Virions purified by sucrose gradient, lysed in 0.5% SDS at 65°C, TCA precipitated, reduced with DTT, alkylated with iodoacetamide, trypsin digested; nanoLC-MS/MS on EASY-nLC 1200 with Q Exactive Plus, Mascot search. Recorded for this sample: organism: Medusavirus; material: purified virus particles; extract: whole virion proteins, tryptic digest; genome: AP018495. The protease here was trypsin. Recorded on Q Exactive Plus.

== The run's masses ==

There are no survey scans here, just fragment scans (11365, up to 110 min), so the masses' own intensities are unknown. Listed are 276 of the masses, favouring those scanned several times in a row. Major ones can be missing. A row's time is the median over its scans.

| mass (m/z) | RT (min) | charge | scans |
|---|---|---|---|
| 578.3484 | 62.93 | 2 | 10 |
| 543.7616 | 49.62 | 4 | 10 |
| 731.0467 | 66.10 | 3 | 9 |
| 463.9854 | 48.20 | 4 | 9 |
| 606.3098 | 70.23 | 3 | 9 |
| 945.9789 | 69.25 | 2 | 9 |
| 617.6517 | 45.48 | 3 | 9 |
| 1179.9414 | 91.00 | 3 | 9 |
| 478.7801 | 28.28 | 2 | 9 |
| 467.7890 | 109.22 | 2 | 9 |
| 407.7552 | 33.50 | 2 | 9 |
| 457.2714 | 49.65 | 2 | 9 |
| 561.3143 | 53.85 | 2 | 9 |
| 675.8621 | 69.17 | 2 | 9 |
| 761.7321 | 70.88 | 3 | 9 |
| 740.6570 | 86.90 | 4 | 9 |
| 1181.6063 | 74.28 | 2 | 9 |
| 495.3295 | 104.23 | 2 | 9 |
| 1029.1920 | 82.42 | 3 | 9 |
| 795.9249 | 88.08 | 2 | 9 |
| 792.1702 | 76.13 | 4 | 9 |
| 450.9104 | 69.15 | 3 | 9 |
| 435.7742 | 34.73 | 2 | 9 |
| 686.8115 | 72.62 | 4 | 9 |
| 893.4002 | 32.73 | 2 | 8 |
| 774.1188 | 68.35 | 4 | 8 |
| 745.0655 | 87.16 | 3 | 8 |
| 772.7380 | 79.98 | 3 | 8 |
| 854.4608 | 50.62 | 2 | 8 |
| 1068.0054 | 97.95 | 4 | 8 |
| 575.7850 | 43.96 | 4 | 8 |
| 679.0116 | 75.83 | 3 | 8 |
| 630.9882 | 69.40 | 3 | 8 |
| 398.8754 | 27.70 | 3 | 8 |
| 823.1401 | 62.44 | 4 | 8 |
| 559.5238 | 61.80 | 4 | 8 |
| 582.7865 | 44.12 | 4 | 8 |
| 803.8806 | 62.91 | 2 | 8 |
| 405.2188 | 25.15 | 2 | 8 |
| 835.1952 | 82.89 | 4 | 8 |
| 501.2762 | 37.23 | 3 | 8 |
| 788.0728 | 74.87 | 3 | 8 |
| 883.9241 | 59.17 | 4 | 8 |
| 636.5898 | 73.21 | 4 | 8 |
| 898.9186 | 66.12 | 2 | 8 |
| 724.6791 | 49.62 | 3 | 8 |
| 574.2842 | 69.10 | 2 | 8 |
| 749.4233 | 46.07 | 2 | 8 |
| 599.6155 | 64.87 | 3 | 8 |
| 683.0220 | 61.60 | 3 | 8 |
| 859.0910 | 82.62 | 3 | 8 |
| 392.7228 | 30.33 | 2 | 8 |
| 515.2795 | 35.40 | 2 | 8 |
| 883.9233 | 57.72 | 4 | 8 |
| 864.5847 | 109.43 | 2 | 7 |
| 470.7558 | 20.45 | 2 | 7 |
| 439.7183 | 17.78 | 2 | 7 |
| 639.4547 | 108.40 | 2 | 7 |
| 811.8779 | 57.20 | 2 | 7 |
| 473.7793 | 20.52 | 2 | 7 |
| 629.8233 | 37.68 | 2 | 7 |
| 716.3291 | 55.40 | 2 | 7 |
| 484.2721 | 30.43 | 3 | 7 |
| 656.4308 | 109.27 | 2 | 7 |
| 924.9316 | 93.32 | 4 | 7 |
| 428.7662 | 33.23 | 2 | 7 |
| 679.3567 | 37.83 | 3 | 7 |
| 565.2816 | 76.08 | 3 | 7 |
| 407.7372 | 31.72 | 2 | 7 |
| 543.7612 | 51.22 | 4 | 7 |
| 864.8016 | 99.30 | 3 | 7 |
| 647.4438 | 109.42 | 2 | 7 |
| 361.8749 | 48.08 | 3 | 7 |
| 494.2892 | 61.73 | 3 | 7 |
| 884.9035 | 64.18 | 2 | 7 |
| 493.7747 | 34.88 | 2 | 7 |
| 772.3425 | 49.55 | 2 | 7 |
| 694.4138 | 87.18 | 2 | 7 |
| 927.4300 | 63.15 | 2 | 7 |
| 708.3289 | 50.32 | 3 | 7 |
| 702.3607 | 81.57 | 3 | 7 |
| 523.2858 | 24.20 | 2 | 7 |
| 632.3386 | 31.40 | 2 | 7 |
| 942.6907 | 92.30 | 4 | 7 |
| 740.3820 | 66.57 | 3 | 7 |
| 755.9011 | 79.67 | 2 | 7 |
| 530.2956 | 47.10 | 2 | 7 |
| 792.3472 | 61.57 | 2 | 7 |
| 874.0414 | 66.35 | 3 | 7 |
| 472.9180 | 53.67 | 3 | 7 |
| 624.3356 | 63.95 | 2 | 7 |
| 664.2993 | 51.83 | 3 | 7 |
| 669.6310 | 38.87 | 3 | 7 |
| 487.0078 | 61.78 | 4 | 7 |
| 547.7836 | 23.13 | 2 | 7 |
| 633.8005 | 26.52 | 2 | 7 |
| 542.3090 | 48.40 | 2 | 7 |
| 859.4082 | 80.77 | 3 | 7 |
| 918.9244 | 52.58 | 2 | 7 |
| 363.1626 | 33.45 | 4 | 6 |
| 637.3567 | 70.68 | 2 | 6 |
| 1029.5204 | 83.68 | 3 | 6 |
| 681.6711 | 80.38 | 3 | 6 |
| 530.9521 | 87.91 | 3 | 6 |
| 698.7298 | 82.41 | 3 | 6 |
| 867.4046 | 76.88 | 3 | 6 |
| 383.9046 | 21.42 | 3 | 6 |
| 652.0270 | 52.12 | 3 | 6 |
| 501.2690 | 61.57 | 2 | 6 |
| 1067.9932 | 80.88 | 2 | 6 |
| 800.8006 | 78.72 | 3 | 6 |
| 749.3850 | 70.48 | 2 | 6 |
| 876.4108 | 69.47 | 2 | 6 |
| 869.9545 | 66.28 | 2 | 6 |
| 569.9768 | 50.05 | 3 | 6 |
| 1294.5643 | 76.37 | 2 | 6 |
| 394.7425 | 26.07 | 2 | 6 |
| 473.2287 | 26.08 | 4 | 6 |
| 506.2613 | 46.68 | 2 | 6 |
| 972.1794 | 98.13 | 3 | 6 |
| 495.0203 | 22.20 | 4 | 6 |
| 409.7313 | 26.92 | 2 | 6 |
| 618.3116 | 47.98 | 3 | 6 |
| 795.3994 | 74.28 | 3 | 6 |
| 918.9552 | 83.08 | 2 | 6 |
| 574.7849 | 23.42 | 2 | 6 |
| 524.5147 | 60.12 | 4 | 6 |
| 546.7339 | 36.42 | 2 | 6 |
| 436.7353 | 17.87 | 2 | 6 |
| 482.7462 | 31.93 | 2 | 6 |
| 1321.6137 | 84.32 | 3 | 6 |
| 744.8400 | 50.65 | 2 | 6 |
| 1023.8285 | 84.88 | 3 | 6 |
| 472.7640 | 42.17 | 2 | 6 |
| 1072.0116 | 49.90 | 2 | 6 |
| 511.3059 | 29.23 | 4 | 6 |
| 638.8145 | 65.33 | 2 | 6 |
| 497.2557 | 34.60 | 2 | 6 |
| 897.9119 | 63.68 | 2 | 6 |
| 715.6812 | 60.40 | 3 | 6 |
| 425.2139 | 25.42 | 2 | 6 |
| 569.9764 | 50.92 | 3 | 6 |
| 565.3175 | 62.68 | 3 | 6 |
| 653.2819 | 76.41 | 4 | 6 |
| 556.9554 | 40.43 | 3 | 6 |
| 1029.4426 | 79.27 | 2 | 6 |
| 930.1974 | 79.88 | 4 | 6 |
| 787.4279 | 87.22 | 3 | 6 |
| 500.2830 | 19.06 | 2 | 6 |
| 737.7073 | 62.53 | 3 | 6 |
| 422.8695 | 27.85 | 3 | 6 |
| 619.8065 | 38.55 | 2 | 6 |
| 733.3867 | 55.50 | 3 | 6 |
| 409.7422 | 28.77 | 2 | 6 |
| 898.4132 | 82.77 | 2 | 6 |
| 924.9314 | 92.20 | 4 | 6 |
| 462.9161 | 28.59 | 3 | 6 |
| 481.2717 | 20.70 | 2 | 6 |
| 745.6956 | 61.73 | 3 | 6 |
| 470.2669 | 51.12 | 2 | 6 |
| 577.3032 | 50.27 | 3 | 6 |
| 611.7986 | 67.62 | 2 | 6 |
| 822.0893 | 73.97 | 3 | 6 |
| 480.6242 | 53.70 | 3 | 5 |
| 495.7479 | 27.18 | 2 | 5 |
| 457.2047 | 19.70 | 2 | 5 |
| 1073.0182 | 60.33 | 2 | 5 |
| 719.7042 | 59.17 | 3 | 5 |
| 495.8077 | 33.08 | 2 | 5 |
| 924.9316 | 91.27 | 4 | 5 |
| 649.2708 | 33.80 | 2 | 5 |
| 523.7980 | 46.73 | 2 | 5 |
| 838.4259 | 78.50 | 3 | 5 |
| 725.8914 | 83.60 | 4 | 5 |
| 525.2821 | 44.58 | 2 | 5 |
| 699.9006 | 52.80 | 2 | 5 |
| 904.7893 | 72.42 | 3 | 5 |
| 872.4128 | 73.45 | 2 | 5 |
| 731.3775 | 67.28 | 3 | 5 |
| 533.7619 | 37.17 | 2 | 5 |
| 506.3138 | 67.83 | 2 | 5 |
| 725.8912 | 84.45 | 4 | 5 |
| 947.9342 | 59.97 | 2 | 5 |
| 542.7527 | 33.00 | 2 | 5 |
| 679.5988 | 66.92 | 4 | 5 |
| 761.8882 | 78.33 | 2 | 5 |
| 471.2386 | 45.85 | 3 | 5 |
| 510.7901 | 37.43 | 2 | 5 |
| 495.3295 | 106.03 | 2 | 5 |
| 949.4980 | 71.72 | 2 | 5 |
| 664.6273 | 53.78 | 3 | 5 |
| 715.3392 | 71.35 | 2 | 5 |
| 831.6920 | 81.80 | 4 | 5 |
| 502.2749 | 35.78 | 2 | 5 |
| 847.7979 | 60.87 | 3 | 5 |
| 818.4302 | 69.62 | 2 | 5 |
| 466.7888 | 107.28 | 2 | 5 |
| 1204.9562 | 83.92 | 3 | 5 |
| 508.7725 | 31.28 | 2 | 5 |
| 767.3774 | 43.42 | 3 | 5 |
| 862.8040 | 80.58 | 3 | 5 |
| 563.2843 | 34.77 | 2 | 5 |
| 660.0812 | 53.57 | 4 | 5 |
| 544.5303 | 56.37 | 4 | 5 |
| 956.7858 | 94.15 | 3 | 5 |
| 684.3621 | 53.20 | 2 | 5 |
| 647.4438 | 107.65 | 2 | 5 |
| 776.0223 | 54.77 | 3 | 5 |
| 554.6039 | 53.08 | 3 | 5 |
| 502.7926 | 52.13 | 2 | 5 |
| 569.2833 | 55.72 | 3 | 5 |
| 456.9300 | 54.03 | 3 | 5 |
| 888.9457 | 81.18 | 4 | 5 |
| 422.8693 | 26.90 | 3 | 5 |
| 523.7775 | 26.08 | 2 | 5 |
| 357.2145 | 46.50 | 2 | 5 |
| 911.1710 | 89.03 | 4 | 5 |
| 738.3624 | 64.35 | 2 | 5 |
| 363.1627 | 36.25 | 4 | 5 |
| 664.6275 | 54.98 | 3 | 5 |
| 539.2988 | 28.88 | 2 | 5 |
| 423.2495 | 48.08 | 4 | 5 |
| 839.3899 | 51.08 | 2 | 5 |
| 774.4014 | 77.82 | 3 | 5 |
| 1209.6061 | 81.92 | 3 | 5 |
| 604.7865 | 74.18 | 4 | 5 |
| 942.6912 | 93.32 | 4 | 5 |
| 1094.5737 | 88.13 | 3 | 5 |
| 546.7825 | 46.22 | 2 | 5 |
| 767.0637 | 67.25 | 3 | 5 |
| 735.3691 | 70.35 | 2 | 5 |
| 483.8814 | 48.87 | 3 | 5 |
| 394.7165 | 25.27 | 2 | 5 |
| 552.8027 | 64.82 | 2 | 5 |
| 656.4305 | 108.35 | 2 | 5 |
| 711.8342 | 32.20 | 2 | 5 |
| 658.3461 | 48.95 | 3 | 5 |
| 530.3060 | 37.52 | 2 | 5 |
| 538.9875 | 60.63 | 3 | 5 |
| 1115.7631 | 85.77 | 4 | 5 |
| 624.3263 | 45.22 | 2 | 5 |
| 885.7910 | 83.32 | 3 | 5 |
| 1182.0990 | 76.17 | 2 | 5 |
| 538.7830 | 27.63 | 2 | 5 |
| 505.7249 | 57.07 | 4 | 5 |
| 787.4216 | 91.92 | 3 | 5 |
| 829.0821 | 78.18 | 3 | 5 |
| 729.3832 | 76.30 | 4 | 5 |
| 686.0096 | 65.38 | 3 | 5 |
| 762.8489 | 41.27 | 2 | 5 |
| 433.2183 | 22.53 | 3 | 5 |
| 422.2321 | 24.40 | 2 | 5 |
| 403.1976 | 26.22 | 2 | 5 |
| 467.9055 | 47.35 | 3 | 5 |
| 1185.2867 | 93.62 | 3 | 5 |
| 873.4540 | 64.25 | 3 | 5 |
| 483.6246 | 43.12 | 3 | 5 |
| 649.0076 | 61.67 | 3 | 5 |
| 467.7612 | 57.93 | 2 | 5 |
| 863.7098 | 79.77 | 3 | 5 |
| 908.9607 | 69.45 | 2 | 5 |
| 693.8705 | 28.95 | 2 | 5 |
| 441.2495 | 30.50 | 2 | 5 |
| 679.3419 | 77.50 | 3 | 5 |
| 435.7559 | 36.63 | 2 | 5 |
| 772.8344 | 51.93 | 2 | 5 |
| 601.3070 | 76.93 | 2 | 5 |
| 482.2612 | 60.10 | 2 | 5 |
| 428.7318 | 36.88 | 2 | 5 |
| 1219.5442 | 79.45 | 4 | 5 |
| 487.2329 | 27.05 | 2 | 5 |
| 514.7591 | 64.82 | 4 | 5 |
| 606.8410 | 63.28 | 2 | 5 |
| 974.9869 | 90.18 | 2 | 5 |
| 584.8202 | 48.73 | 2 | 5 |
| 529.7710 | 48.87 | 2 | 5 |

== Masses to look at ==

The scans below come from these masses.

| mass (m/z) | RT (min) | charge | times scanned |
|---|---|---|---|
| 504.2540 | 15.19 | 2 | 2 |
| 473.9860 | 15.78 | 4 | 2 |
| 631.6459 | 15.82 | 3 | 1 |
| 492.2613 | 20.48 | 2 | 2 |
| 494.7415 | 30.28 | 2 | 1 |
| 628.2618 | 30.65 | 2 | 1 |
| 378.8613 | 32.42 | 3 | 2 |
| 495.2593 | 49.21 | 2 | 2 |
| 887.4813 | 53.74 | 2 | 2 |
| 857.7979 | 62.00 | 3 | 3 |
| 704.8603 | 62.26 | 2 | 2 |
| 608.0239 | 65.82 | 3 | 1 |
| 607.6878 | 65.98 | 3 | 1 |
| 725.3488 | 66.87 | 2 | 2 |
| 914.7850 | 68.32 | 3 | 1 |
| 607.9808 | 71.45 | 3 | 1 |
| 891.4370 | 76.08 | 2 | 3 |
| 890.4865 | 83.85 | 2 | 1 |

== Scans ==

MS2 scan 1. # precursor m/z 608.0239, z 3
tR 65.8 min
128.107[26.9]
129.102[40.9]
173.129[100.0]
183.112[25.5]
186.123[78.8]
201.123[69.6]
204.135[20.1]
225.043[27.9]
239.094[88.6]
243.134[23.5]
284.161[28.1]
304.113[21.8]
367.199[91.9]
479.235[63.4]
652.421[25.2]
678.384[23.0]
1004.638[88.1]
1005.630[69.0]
Ion assignments: 652.42 -> y6 | 1004.64 -> y10 | 201.12 -> b2 | 129.10 -> y1-H2O | 183.11 -> b2-H2O | 284.16 -> b3-H2O | 173.13 -> a2 | 304.11 -> int. SSE
Sequence: VTTVSSELPLAAVGLHVK isolated at M+1
P(correct): 60%
Could also be: none

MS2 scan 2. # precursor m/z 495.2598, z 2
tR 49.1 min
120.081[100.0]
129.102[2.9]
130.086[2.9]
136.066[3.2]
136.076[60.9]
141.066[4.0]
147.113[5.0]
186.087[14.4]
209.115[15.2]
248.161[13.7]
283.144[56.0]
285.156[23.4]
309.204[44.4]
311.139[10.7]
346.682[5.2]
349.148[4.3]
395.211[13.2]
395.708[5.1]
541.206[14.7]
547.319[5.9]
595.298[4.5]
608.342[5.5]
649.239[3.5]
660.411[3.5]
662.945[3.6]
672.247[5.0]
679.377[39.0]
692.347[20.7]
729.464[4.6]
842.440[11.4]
Ion assignments: 147.11 -> y1 | 248.16 -> y2 | 608.34 -> y5 | 679.38 -> y6 | 842.44 -> y7 | 311.14 -> b2 | 129.10 -> y1-H2O | 130.09 -> y1-NH3 | 283.14 -> a2 | 186.09 -> int. AN | 285.16 -> int. ANV | 349.15 -> int. YAN | 120.08 -> immonium F | 136.08 -> immonium Y
Sequence: FYANVFTK
P(correct): 99%
Could also be: none

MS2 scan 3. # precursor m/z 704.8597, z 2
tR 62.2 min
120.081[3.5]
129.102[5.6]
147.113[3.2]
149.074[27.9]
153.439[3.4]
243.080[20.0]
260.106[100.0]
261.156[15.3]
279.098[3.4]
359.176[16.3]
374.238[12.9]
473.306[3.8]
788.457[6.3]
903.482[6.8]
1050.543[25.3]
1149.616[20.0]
Ion assignments: 147.11 -> y1 | 261.16 -> y2 | 374.24 -> y3 | 473.31 -> y4 | 788.46 -> y7 | 903.48 -> y8 | 1050.54 -> y9 | 1149.62 -> y10 | 260.11 -> b2 | 359.18 -> b3 | 129.10 -> y1-H2O | 243.08 -> b2-NH3 | 120.08 -> immonium F
Sequence: MQVFDTVDVINK
P(correct): 99%
Could also be: none

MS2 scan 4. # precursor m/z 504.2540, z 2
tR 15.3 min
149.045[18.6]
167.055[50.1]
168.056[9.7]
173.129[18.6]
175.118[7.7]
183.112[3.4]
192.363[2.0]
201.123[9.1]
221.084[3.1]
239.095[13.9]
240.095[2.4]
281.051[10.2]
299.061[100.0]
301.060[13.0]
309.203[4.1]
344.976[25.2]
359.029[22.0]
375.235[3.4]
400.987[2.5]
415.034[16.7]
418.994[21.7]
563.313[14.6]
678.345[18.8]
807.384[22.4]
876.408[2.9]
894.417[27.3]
Ion assignments: 175.12 -> y1 | 375.24 -> y3 | 563.31 -> y5 | 678.35 -> y6 | 807.38 -> y7 | 894.42 -> y8 | 201.12 -> b2 | 876.41 -> y8-H2O | 183.11 -> b2-H2O | 173.13 -> a2
Sequence: LSEDSTTVR
P(correct): 99%
Could also be: none

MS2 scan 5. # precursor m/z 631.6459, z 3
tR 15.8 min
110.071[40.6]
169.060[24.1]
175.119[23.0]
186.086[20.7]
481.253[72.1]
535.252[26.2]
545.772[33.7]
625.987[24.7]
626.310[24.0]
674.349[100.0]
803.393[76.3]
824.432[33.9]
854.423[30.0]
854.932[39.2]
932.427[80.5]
Ion assignments: 175.12 -> y1 | 674.35 -> y6 | 803.39 -> y7 | 932.43 -> y8 | 535.25 -> y9++ | 854.42 -> y15++ | 186.09 -> b2 | 824.43 -> b8 | 481.25 -> b9++ | 545.77 -> b10++ | 626.31 -> y11-H2O++ | 169.06 -> b2-NH3 | 110.07 -> immonium H | 854.93 -> y15++ isotope
Sequence: GQGQRPVTHEEGEELAR
P(correct): 90%
Could also be: none

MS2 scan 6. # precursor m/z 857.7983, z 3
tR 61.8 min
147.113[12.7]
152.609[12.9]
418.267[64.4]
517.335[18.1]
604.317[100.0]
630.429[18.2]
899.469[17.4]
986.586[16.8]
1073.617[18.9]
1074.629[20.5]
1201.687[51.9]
Ion assignments: 147.11 -> y1 | 418.27 -> y4 | 517.34 -> y5 | 630.43 -> y6 | 986.59 -> y9 | 1073.62 -> y10 | 1201.69 -> y12 | 604.32 -> b6 | 899.47 -> b9 | 1074.63 -> y10 isotope
Sequence: NPIHAAPPTLTEQGASDQILVTGIK
P(correct): 90%
Could also be: none

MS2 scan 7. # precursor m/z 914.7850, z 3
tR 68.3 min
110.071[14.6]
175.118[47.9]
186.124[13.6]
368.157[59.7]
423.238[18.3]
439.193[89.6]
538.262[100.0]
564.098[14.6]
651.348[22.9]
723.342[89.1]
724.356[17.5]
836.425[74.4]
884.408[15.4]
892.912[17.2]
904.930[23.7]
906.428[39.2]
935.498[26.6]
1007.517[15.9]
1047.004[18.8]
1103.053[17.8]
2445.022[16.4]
Ion assignments: 175.12 -> y1 | 423.24 -> y3 | 723.34 -> y6 | 836.43 -> y7 | 935.50 -> y8 | 368.16 -> b3 | 439.19 -> b4 | 538.26 -> b5 | 651.35 -> b6 | 1103.05 -> b21++ | 186.12 -> int. GK | 110.07 -> immonium H
Sequence: (ac)-STHAVIGKPAPDFDEEAVLGQDFTR
P(correct): 90%
Could also be: none

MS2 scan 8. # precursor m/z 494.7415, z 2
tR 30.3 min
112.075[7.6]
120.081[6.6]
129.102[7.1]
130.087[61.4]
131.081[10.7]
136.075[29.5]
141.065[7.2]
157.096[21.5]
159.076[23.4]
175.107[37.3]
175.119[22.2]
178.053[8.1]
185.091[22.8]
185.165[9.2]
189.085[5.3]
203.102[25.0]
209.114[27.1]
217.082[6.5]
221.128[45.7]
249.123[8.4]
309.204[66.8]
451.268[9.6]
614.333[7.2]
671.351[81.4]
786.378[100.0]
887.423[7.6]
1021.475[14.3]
Ion assignments: 175.12 -> y1 | 451.27 -> y3 | 614.33 -> y4 | 671.35 -> y5 | 786.38 -> y6 | 887.42 -> y7 | 203.10 -> b2 | 185.09 -> b2-H2O | 175.11 -> a2 | 189.09 -> int. TD-CO | 217.08 -> int. TD | 136.08 -> immonium Y
Sequence: TTDGYYLR
P(correct): 99%
Could also be: none

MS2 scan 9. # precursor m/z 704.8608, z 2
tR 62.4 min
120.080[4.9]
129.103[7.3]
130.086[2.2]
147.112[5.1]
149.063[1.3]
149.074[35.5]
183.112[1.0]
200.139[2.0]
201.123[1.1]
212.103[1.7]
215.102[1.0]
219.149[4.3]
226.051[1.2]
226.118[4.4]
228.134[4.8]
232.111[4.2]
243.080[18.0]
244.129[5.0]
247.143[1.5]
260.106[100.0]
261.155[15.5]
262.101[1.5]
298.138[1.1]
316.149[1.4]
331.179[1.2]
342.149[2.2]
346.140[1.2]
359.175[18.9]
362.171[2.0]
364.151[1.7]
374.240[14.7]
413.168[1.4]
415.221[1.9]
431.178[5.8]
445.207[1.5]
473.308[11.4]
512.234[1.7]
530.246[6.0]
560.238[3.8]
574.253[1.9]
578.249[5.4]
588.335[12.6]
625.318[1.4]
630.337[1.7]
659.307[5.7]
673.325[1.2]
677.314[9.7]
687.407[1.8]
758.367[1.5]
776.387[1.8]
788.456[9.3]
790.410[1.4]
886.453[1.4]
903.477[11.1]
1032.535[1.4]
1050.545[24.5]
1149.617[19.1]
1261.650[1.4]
The same precursor as scan 3 and at about the same time. Recurring here: scan 3's y1, y2, y3, y4, y7, y8, y9 and y10.
Ion assignments: 147.11 -> y1 | 261.16 -> y2 | 374.24 -> y3 | 473.31 -> y4 | 588.34 -> y5 | 687.41 -> y6 | 788.46 -> y7 | 903.48 -> y8 | 1050.55 -> y9 | 1149.62 -> y10 | 260.11 -> b2 | 359.18 -> b3 | 129.10 -> y1-H2O | 130.09 -> y1-NH3 | 244.13 -> y2-NH3 | 886.45 -> y8-NH3 | 1032.54 -> y9-H2O | 630.34 -> y11-H2O++ | 243.08 -> b2-NH3 | 342.15 -> b3-NH3 | 232.11 -> a2 | 331.18 -> a3 | 183.11 -> int. TV-H2O | 200.14 -> int. QV-CO | 201.12 -> int. TV | 215.10 -> int. VD | 219.15 -> int. VF-CO | 228.13 -> int. QV | 247.14 -> int. VF | 298.14 -> int. DTV-H2O | 316.15 -> int. DTV | 346.14 -> int. FDT-H2O | 362.17 -> int. VFD | 364.15 -> int. FDT | 415.22 -> int. TVDV | 431.18 -> int. DTVD | 120.08 -> immonium F
Sequence: MQVFDTVDVINK
P(correct): 99%
Could also be: none

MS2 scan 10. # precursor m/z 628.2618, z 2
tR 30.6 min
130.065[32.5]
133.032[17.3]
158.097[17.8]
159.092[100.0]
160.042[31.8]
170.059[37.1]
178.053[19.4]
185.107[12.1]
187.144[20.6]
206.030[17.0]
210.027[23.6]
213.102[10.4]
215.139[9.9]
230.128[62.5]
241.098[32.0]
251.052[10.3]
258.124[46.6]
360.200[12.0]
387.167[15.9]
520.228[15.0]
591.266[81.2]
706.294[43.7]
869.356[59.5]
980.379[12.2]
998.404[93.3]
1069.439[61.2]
Ion assignments: 360.20 -> y3 | 520.23 -> y4 | 591.27 -> y5 | 706.29 -> y6 | 869.36 -> y7 | 998.40 -> y8 | 1069.44 -> y9 | 258.12 -> b2 | 387.17 -> b3 | 230.13 -> a2 | 159.09 -> immonium W
Sequence: WAEYDAC(cam)GQR
P(correct): 99%
Could also be: none

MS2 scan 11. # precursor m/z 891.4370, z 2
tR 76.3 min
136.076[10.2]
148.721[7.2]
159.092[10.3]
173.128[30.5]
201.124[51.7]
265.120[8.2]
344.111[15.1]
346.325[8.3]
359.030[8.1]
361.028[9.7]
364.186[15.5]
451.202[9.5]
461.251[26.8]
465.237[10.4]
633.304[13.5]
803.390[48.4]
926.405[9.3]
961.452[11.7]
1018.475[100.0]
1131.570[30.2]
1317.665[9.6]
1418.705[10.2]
Ion assignments: 461.25 -> y3 | 803.39 -> y6 | 961.45 -> y8 | 1018.48 -> y9 | 1131.57 -> y10 | 1317.67 -> y11 | 1418.71 -> y12 | 201.12 -> b2 | 364.19 -> b3 | 465.24 -> b4 | 633.30 -> b5-H2O | 173.13 -> a2 | 265.12 -> int. YT | 451.20 -> int. YTW | 136.08 -> immonium Y | 159.09 -> immonium W
Sequence: TVYTWLGASPNMWQK
P(correct): 99%
Could also be: none

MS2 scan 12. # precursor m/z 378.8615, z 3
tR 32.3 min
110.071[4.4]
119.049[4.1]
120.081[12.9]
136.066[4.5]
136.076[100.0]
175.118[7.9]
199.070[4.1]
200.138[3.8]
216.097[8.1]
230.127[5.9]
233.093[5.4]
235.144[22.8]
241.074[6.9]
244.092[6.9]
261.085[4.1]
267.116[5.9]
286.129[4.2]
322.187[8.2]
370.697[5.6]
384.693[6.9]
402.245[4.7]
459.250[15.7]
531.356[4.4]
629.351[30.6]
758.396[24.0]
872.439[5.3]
Ion assignments: 175.12 -> y1 | 322.19 -> y2 | 459.25 -> y3 | 230.13 -> y3++ | 629.35 -> y5 | 758.40 -> y6 | 872.44 -> y7 | 370.70 -> y6-H2O++ | 235.14 -> a2 | 216.10 -> int. NE-CO | 244.09 -> int. NE | 110.07 -> immonium H | 120.08 -> immonium F | 136.08 -> immonium Y
Sequence: VYNEGLHFR
P(correct): 99%
Could also be: none

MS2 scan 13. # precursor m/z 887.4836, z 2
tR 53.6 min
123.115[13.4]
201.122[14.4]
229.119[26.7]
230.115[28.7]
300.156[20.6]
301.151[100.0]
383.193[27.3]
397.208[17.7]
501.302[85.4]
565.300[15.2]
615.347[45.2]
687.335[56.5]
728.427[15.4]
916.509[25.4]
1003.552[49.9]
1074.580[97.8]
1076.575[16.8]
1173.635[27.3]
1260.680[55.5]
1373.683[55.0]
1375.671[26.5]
Ion assignments: 501.30 -> y5 | 615.35 -> y6 | 728.43 -> y7 | 916.51 -> y9 | 1003.55 -> y10 | 1074.58 -> y11 | 1173.64 -> y12 | 1260.68 -> y13 | 229.12 -> b2 | 300.16 -> b3 | 383.19 -> b4-H2O | 201.12 -> a2
Sequence: VEATLSVASSTINPSAVK
P(correct): 99%
Could also be: none

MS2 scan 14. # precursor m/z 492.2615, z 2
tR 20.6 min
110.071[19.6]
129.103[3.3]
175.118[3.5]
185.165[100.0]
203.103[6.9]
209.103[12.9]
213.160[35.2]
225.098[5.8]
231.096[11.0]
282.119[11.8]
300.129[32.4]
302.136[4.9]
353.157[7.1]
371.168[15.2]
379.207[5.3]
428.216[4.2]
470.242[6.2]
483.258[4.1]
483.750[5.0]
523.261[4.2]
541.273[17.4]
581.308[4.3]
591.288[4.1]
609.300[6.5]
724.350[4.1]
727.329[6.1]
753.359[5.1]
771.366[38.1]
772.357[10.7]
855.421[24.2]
Ion assignments: 300.13 -> y3 | 371.17 -> y4 | 470.24 -> y5 | 541.27 -> y6 | 771.37 -> y8 | 213.16 -> b2 | 282.12 -> y3-H2O | 353.16 -> y4-H2O | 523.26 -> y6-H2O | 753.36 -> y8-H2O | 185.17 -> a2 | 483.26 -> prec-H2O++ | 483.75 -> prec-NH3++ | 203.10 -> int. TE-CO | 209.10 -> int. AH | 225.10 -> int. HS | 231.10 -> int. TE | 302.14 -> int. TEA | 379.21 -> int. AVAH | 110.07 -> immonium H
Sequence: LVTEAVAHSG
P(correct): 95%
Could also be: none

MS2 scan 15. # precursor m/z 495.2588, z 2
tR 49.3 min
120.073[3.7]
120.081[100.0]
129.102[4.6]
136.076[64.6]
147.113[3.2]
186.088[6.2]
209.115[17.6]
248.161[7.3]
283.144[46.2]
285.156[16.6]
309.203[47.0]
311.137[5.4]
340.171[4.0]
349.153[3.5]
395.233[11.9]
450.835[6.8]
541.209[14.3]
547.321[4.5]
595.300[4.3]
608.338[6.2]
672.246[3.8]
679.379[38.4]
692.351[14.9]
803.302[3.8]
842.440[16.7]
Same precursor as scan 2 and at about the same time. The peaks in common include scan 2's b2, y1, y2, y5, y6 and y7.
Ion assignments: 147.11 -> y1 | 248.16 -> y2 | 395.23 -> y3 | 608.34 -> y5 | 679.38 -> y6 | 842.44 -> y7 | 311.14 -> b2 | 129.10 -> y1-H2O | 283.14 -> a2 | 186.09 -> int. AN | 285.16 -> int. ANV | 349.15 -> int. YAN | 120.08 -> immonium F | 136.08 -> immonium Y
Sequence: FYANVFTK
P(correct): 95%
Could also be: none

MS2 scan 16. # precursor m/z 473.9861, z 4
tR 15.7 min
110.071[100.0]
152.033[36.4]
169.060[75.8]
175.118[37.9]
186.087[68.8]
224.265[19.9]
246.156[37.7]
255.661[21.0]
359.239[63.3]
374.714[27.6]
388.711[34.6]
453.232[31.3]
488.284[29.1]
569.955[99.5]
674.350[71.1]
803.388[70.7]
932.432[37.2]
Same neutral mass as scan 5, at another charge and at about the same time. The peaks in common include that scan's b2, y1, y6, y7 and y8.
Ion assignments: 175.12 -> y1 | 246.16 -> y2 | 359.24 -> y3 | 488.28 -> y4 | 674.35 -> y6 | 803.39 -> y7 | 932.43 -> y8 | 569.96 -> y15+++ | 186.09 -> b2 | 169.06 -> b2-NH3 | 110.07 -> immonium H
Sequence: GQGQRPVTHEEGEELAR
P(correct): 99%
Could also be: none

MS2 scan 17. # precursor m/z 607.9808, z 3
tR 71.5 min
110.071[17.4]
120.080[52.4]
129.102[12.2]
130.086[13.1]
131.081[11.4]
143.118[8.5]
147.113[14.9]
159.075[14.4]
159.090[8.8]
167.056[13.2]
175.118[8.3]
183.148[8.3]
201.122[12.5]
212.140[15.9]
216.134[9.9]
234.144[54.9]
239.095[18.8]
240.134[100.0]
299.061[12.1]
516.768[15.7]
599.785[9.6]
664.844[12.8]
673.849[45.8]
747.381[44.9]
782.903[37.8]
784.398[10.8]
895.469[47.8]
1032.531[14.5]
Ion assignments: 147.11 -> y1 | 234.14 -> y2 | 895.47 -> y8 | 1032.53 -> y9 | 516.77 -> y9++ | 673.85 -> y13++ | 747.38 -> y14++ | 782.90 -> y15++ | 159.08 -> b2 | 129.10 -> y1-H2O | 130.09 -> y1-NH3 | 216.13 -> y2-H2O | 664.84 -> y13-H2O++ | 240.13 -> b3-H2O | 131.08 -> a2 | 201.12 -> int. TV | 110.07 -> immonium H | 120.08 -> immonium F | 159.09 -> immonium W
Sequence: GTVAFGSGLHGWGFTLSK
P(correct): 90%
Could also be: none

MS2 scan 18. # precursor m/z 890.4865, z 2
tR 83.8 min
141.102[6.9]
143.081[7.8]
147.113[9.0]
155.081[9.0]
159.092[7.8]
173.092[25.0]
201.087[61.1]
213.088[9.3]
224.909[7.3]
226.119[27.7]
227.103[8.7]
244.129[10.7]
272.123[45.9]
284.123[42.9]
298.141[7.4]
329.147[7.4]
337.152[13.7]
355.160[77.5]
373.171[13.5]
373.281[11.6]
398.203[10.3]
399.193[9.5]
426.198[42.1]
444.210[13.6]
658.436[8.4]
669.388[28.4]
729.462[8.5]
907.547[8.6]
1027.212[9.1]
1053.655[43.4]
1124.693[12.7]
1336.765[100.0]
Ion assignments: 147.11 -> y1 | 373.28 -> y3 | 658.44 -> y5 | 729.46 -> y6 | 1053.66 -> y9 | 1124.69 -> y10 | 1336.77 -> y12 | 201.09 -> b2 | 272.12 -> b3 | 373.17 -> b4 | 444.21 -> b5 | 355.16 -> b4-H2O | 426.20 -> b5-H2O | 173.09 -> a2 | 244.13 -> a3 | 213.09 -> int. PD | 284.12 -> int. APD | 159.09 -> immonium W
Sequence: AEATAPDAPNIAWVLLK
P(correct): 99%
Could also be: none

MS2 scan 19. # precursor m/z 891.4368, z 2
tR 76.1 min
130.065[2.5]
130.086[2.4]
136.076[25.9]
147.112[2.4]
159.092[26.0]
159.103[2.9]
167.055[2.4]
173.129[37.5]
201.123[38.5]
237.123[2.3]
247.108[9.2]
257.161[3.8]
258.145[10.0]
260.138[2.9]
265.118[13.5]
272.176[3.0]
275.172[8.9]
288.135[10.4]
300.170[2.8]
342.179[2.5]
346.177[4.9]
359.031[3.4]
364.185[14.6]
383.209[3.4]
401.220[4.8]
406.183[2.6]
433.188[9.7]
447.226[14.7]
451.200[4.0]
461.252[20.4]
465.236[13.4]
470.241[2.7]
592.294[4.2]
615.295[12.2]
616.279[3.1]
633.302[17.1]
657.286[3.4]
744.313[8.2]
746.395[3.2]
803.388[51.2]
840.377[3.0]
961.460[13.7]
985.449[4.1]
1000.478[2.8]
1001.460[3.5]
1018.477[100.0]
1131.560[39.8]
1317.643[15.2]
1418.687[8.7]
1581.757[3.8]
The same precursor as scan 11 and at about the same time. Recurring here: scan 11's b4, y3, y6, y8, y9, y10, y11 and y12.
Ion assignments: 147.11 -> y1 | 275.17 -> y2 | 461.25 -> y3 | 592.29 -> y4 | 803.39 -> y6 | 961.46 -> y8 | 1018.48 -> y9 | 1131.56 -> y10 | 1317.64 -> y11 | 1418.69 -> y12 | 1581.76 -> y13 | 201.12 -> b2 | 364.19 -> b3 | 465.24 -> b4 | 130.09 -> y1-NH3 | 257.16 -> y2-H2O | 258.15 -> y2-NH3 | 1000.48 -> y9-H2O | 1001.46 -> y9-NH3 | 346.18 -> b3-H2O | 447.23 -> b4-H2O | 633.30 -> b5-H2O | 746.40 -> b6-H2O | 173.13 -> a2 | 237.12 -> int. YT-CO | 247.11 -> int. YT-H2O | 260.14 -> int. TW-CO | 265.12 -> int. YT | 272.18 -> int. WL-CO | 288.14 -> int. TW | 300.17 -> int. WL | 383.21 -> int. TWL-H2O | 401.22 -> int. TWL | 433.19 -> int. YTW-H2O | 451.20 -> int. YTW | 657.29 -> int. PNMWQ | 136.08 -> immonium Y | 159.09 -> immonium W
Sequence: TVYTWLGASPNMWQK
P(correct): 99%
Could also be: none

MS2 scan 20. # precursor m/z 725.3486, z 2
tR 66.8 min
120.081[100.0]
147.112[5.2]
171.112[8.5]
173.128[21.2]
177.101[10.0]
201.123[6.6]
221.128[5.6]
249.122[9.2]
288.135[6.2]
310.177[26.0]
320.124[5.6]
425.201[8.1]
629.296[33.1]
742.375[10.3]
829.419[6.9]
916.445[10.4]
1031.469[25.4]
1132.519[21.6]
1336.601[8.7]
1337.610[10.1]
Ion assignments: 147.11 -> y1 | 310.18 -> y2 | 425.20 -> y3 | 629.30 -> y5 | 742.38 -> y6 | 829.42 -> y7 | 916.45 -> y8 | 1031.47 -> y9 | 1132.52 -> y10 | 1336.60 -> y12 | 171.11 -> b2 | 173.13 -> int. SI-CO | 201.12 -> int. SI | 221.13 -> int. FT-CO | 249.12 -> int. FT | 320.12 -> int. GFD | 120.08 -> immonium F | 1337.61 -> y12 isotope
Sequence: IGFTDSSIGFDYK
P(correct): 99%
Could also be: none

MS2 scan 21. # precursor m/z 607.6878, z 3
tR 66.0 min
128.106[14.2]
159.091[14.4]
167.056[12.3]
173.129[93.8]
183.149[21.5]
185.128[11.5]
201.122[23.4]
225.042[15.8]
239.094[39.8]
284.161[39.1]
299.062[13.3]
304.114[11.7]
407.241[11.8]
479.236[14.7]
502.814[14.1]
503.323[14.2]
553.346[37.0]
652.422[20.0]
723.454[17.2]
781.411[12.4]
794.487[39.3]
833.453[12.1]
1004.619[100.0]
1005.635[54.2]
Ion assignments: 553.35 -> y5 | 652.42 -> y6 | 723.45 -> y7 | 794.49 -> y8 | 1004.62 -> y10 | 502.81 -> y10++ | 201.12 -> b2 | 284.16 -> b3-H2O | 173.13 -> a2 | 185.13 -> int. LA | 304.11 -> int. SSE | 407.24 -> int. VGLH
Sequence: VTTVSSELPLAAVGLHVK
P(correct): 90%
Could also be: none

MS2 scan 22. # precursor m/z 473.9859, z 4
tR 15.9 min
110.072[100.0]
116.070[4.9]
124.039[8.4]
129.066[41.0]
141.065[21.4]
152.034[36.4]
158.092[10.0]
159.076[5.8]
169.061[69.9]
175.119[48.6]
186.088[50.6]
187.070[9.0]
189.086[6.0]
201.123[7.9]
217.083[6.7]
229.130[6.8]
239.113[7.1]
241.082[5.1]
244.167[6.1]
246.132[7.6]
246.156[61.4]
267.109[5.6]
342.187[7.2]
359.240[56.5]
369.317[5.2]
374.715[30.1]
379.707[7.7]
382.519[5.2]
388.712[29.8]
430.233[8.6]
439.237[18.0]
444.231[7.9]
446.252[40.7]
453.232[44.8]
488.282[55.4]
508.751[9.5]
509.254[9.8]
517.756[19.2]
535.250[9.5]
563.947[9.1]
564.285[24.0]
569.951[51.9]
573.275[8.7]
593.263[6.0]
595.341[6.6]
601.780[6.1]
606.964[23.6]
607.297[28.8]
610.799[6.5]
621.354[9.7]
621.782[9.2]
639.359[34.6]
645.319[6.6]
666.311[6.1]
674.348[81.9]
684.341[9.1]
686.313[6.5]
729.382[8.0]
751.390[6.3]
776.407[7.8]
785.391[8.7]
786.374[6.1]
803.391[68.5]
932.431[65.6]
The same precursor as scan 16 and at about the same time. Recurring here: that scan's y1, y2, y3, y4, y6, y7, y8 and y15+++.
Ion assignments: 175.12 -> y1 | 246.16 -> y2 | 359.24 -> y3 | 488.28 -> y4 | 674.35 -> y6 | 803.39 -> y7 | 932.43 -> y8 | 535.25 -> y9++ | 569.95 -> y15+++ | 186.09 -> b2 | 229.13 -> y2-NH3 | 169.06 -> b2-NH3 | 509.25 -> b5-H2O | 607.30 -> b6-NH3 | 601.78 -> b11-NH3++ | 158.09 -> a2 | 159.08 -> int. EG-CO | 187.07 -> int. EG | 201.12 -> int. VT | 239.11 -> int. TH | 267.11 -> int. HE | 342.19 -> int. GQR | 110.07 -> immonium H
Sequence: GQGQRPVTHEEGEELAR
P(correct): 99%
Could also be: none

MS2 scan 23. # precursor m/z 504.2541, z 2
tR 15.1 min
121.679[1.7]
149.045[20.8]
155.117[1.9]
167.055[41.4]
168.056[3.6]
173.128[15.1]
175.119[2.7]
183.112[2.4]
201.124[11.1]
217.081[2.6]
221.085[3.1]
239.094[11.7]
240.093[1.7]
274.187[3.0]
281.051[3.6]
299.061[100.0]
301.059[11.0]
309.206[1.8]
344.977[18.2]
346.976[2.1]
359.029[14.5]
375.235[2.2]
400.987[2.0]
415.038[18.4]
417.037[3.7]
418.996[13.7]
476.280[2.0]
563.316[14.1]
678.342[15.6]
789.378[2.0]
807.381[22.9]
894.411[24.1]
The same precursor as scan 4 and at about the same time. Recurring here: scan 4's b2, y1, y3, y5, y6, y7 and y8.
Ion assignments: 175.12 -> y1 | 274.19 -> y2 | 375.24 -> y3 | 476.28 -> y4 | 563.32 -> y5 | 678.34 -> y6 | 807.38 -> y7 | 894.41 -> y8 | 201.12 -> b2 | 789.38 -> y7-H2O | 183.11 -> b2-H2O | 173.13 -> a2
Sequence: LSEDSTTVR
P(correct): 99%
Could also be: none

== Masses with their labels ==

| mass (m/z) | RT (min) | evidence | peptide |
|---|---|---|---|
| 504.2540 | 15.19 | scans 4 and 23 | LSEDSTTVR |
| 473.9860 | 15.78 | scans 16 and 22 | GQGQRPVTHEEGEELAR |
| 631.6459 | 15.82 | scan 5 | GQGQRPVTHEEGEELAR |
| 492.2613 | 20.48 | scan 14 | LVTEAVAHSG |
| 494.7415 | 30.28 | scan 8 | TTDGYYLR |
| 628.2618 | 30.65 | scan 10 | WAEYDAC(cam)GQR |
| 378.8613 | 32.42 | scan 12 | VYNEGLHFR |
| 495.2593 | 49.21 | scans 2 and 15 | FYANVFTK |
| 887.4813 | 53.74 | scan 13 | VEATLSVASSTINPSAVK |
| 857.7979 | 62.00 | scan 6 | NPIHAAPPTLTEQGASDQILVTGIK |
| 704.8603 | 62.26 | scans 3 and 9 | MQVFDTVDVINK |
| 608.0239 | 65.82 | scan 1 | VTTVSSELPLAAVGLHVK isolated at M+1 (uncertain) |
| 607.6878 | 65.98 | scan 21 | VTTVSSELPLAAVGLHVK |
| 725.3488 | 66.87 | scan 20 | IGFTDSSIGFDYK |
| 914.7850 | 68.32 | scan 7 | (ac)-STHAVIGKPAPDFDEEAVLGQDFTR |
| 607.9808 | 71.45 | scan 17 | GTVAFGSGLHGWGFTLSK |
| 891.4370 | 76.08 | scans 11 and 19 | TVYTWLGASPNMWQK |
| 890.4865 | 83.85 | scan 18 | AEATAPDAPNIAWVLLK |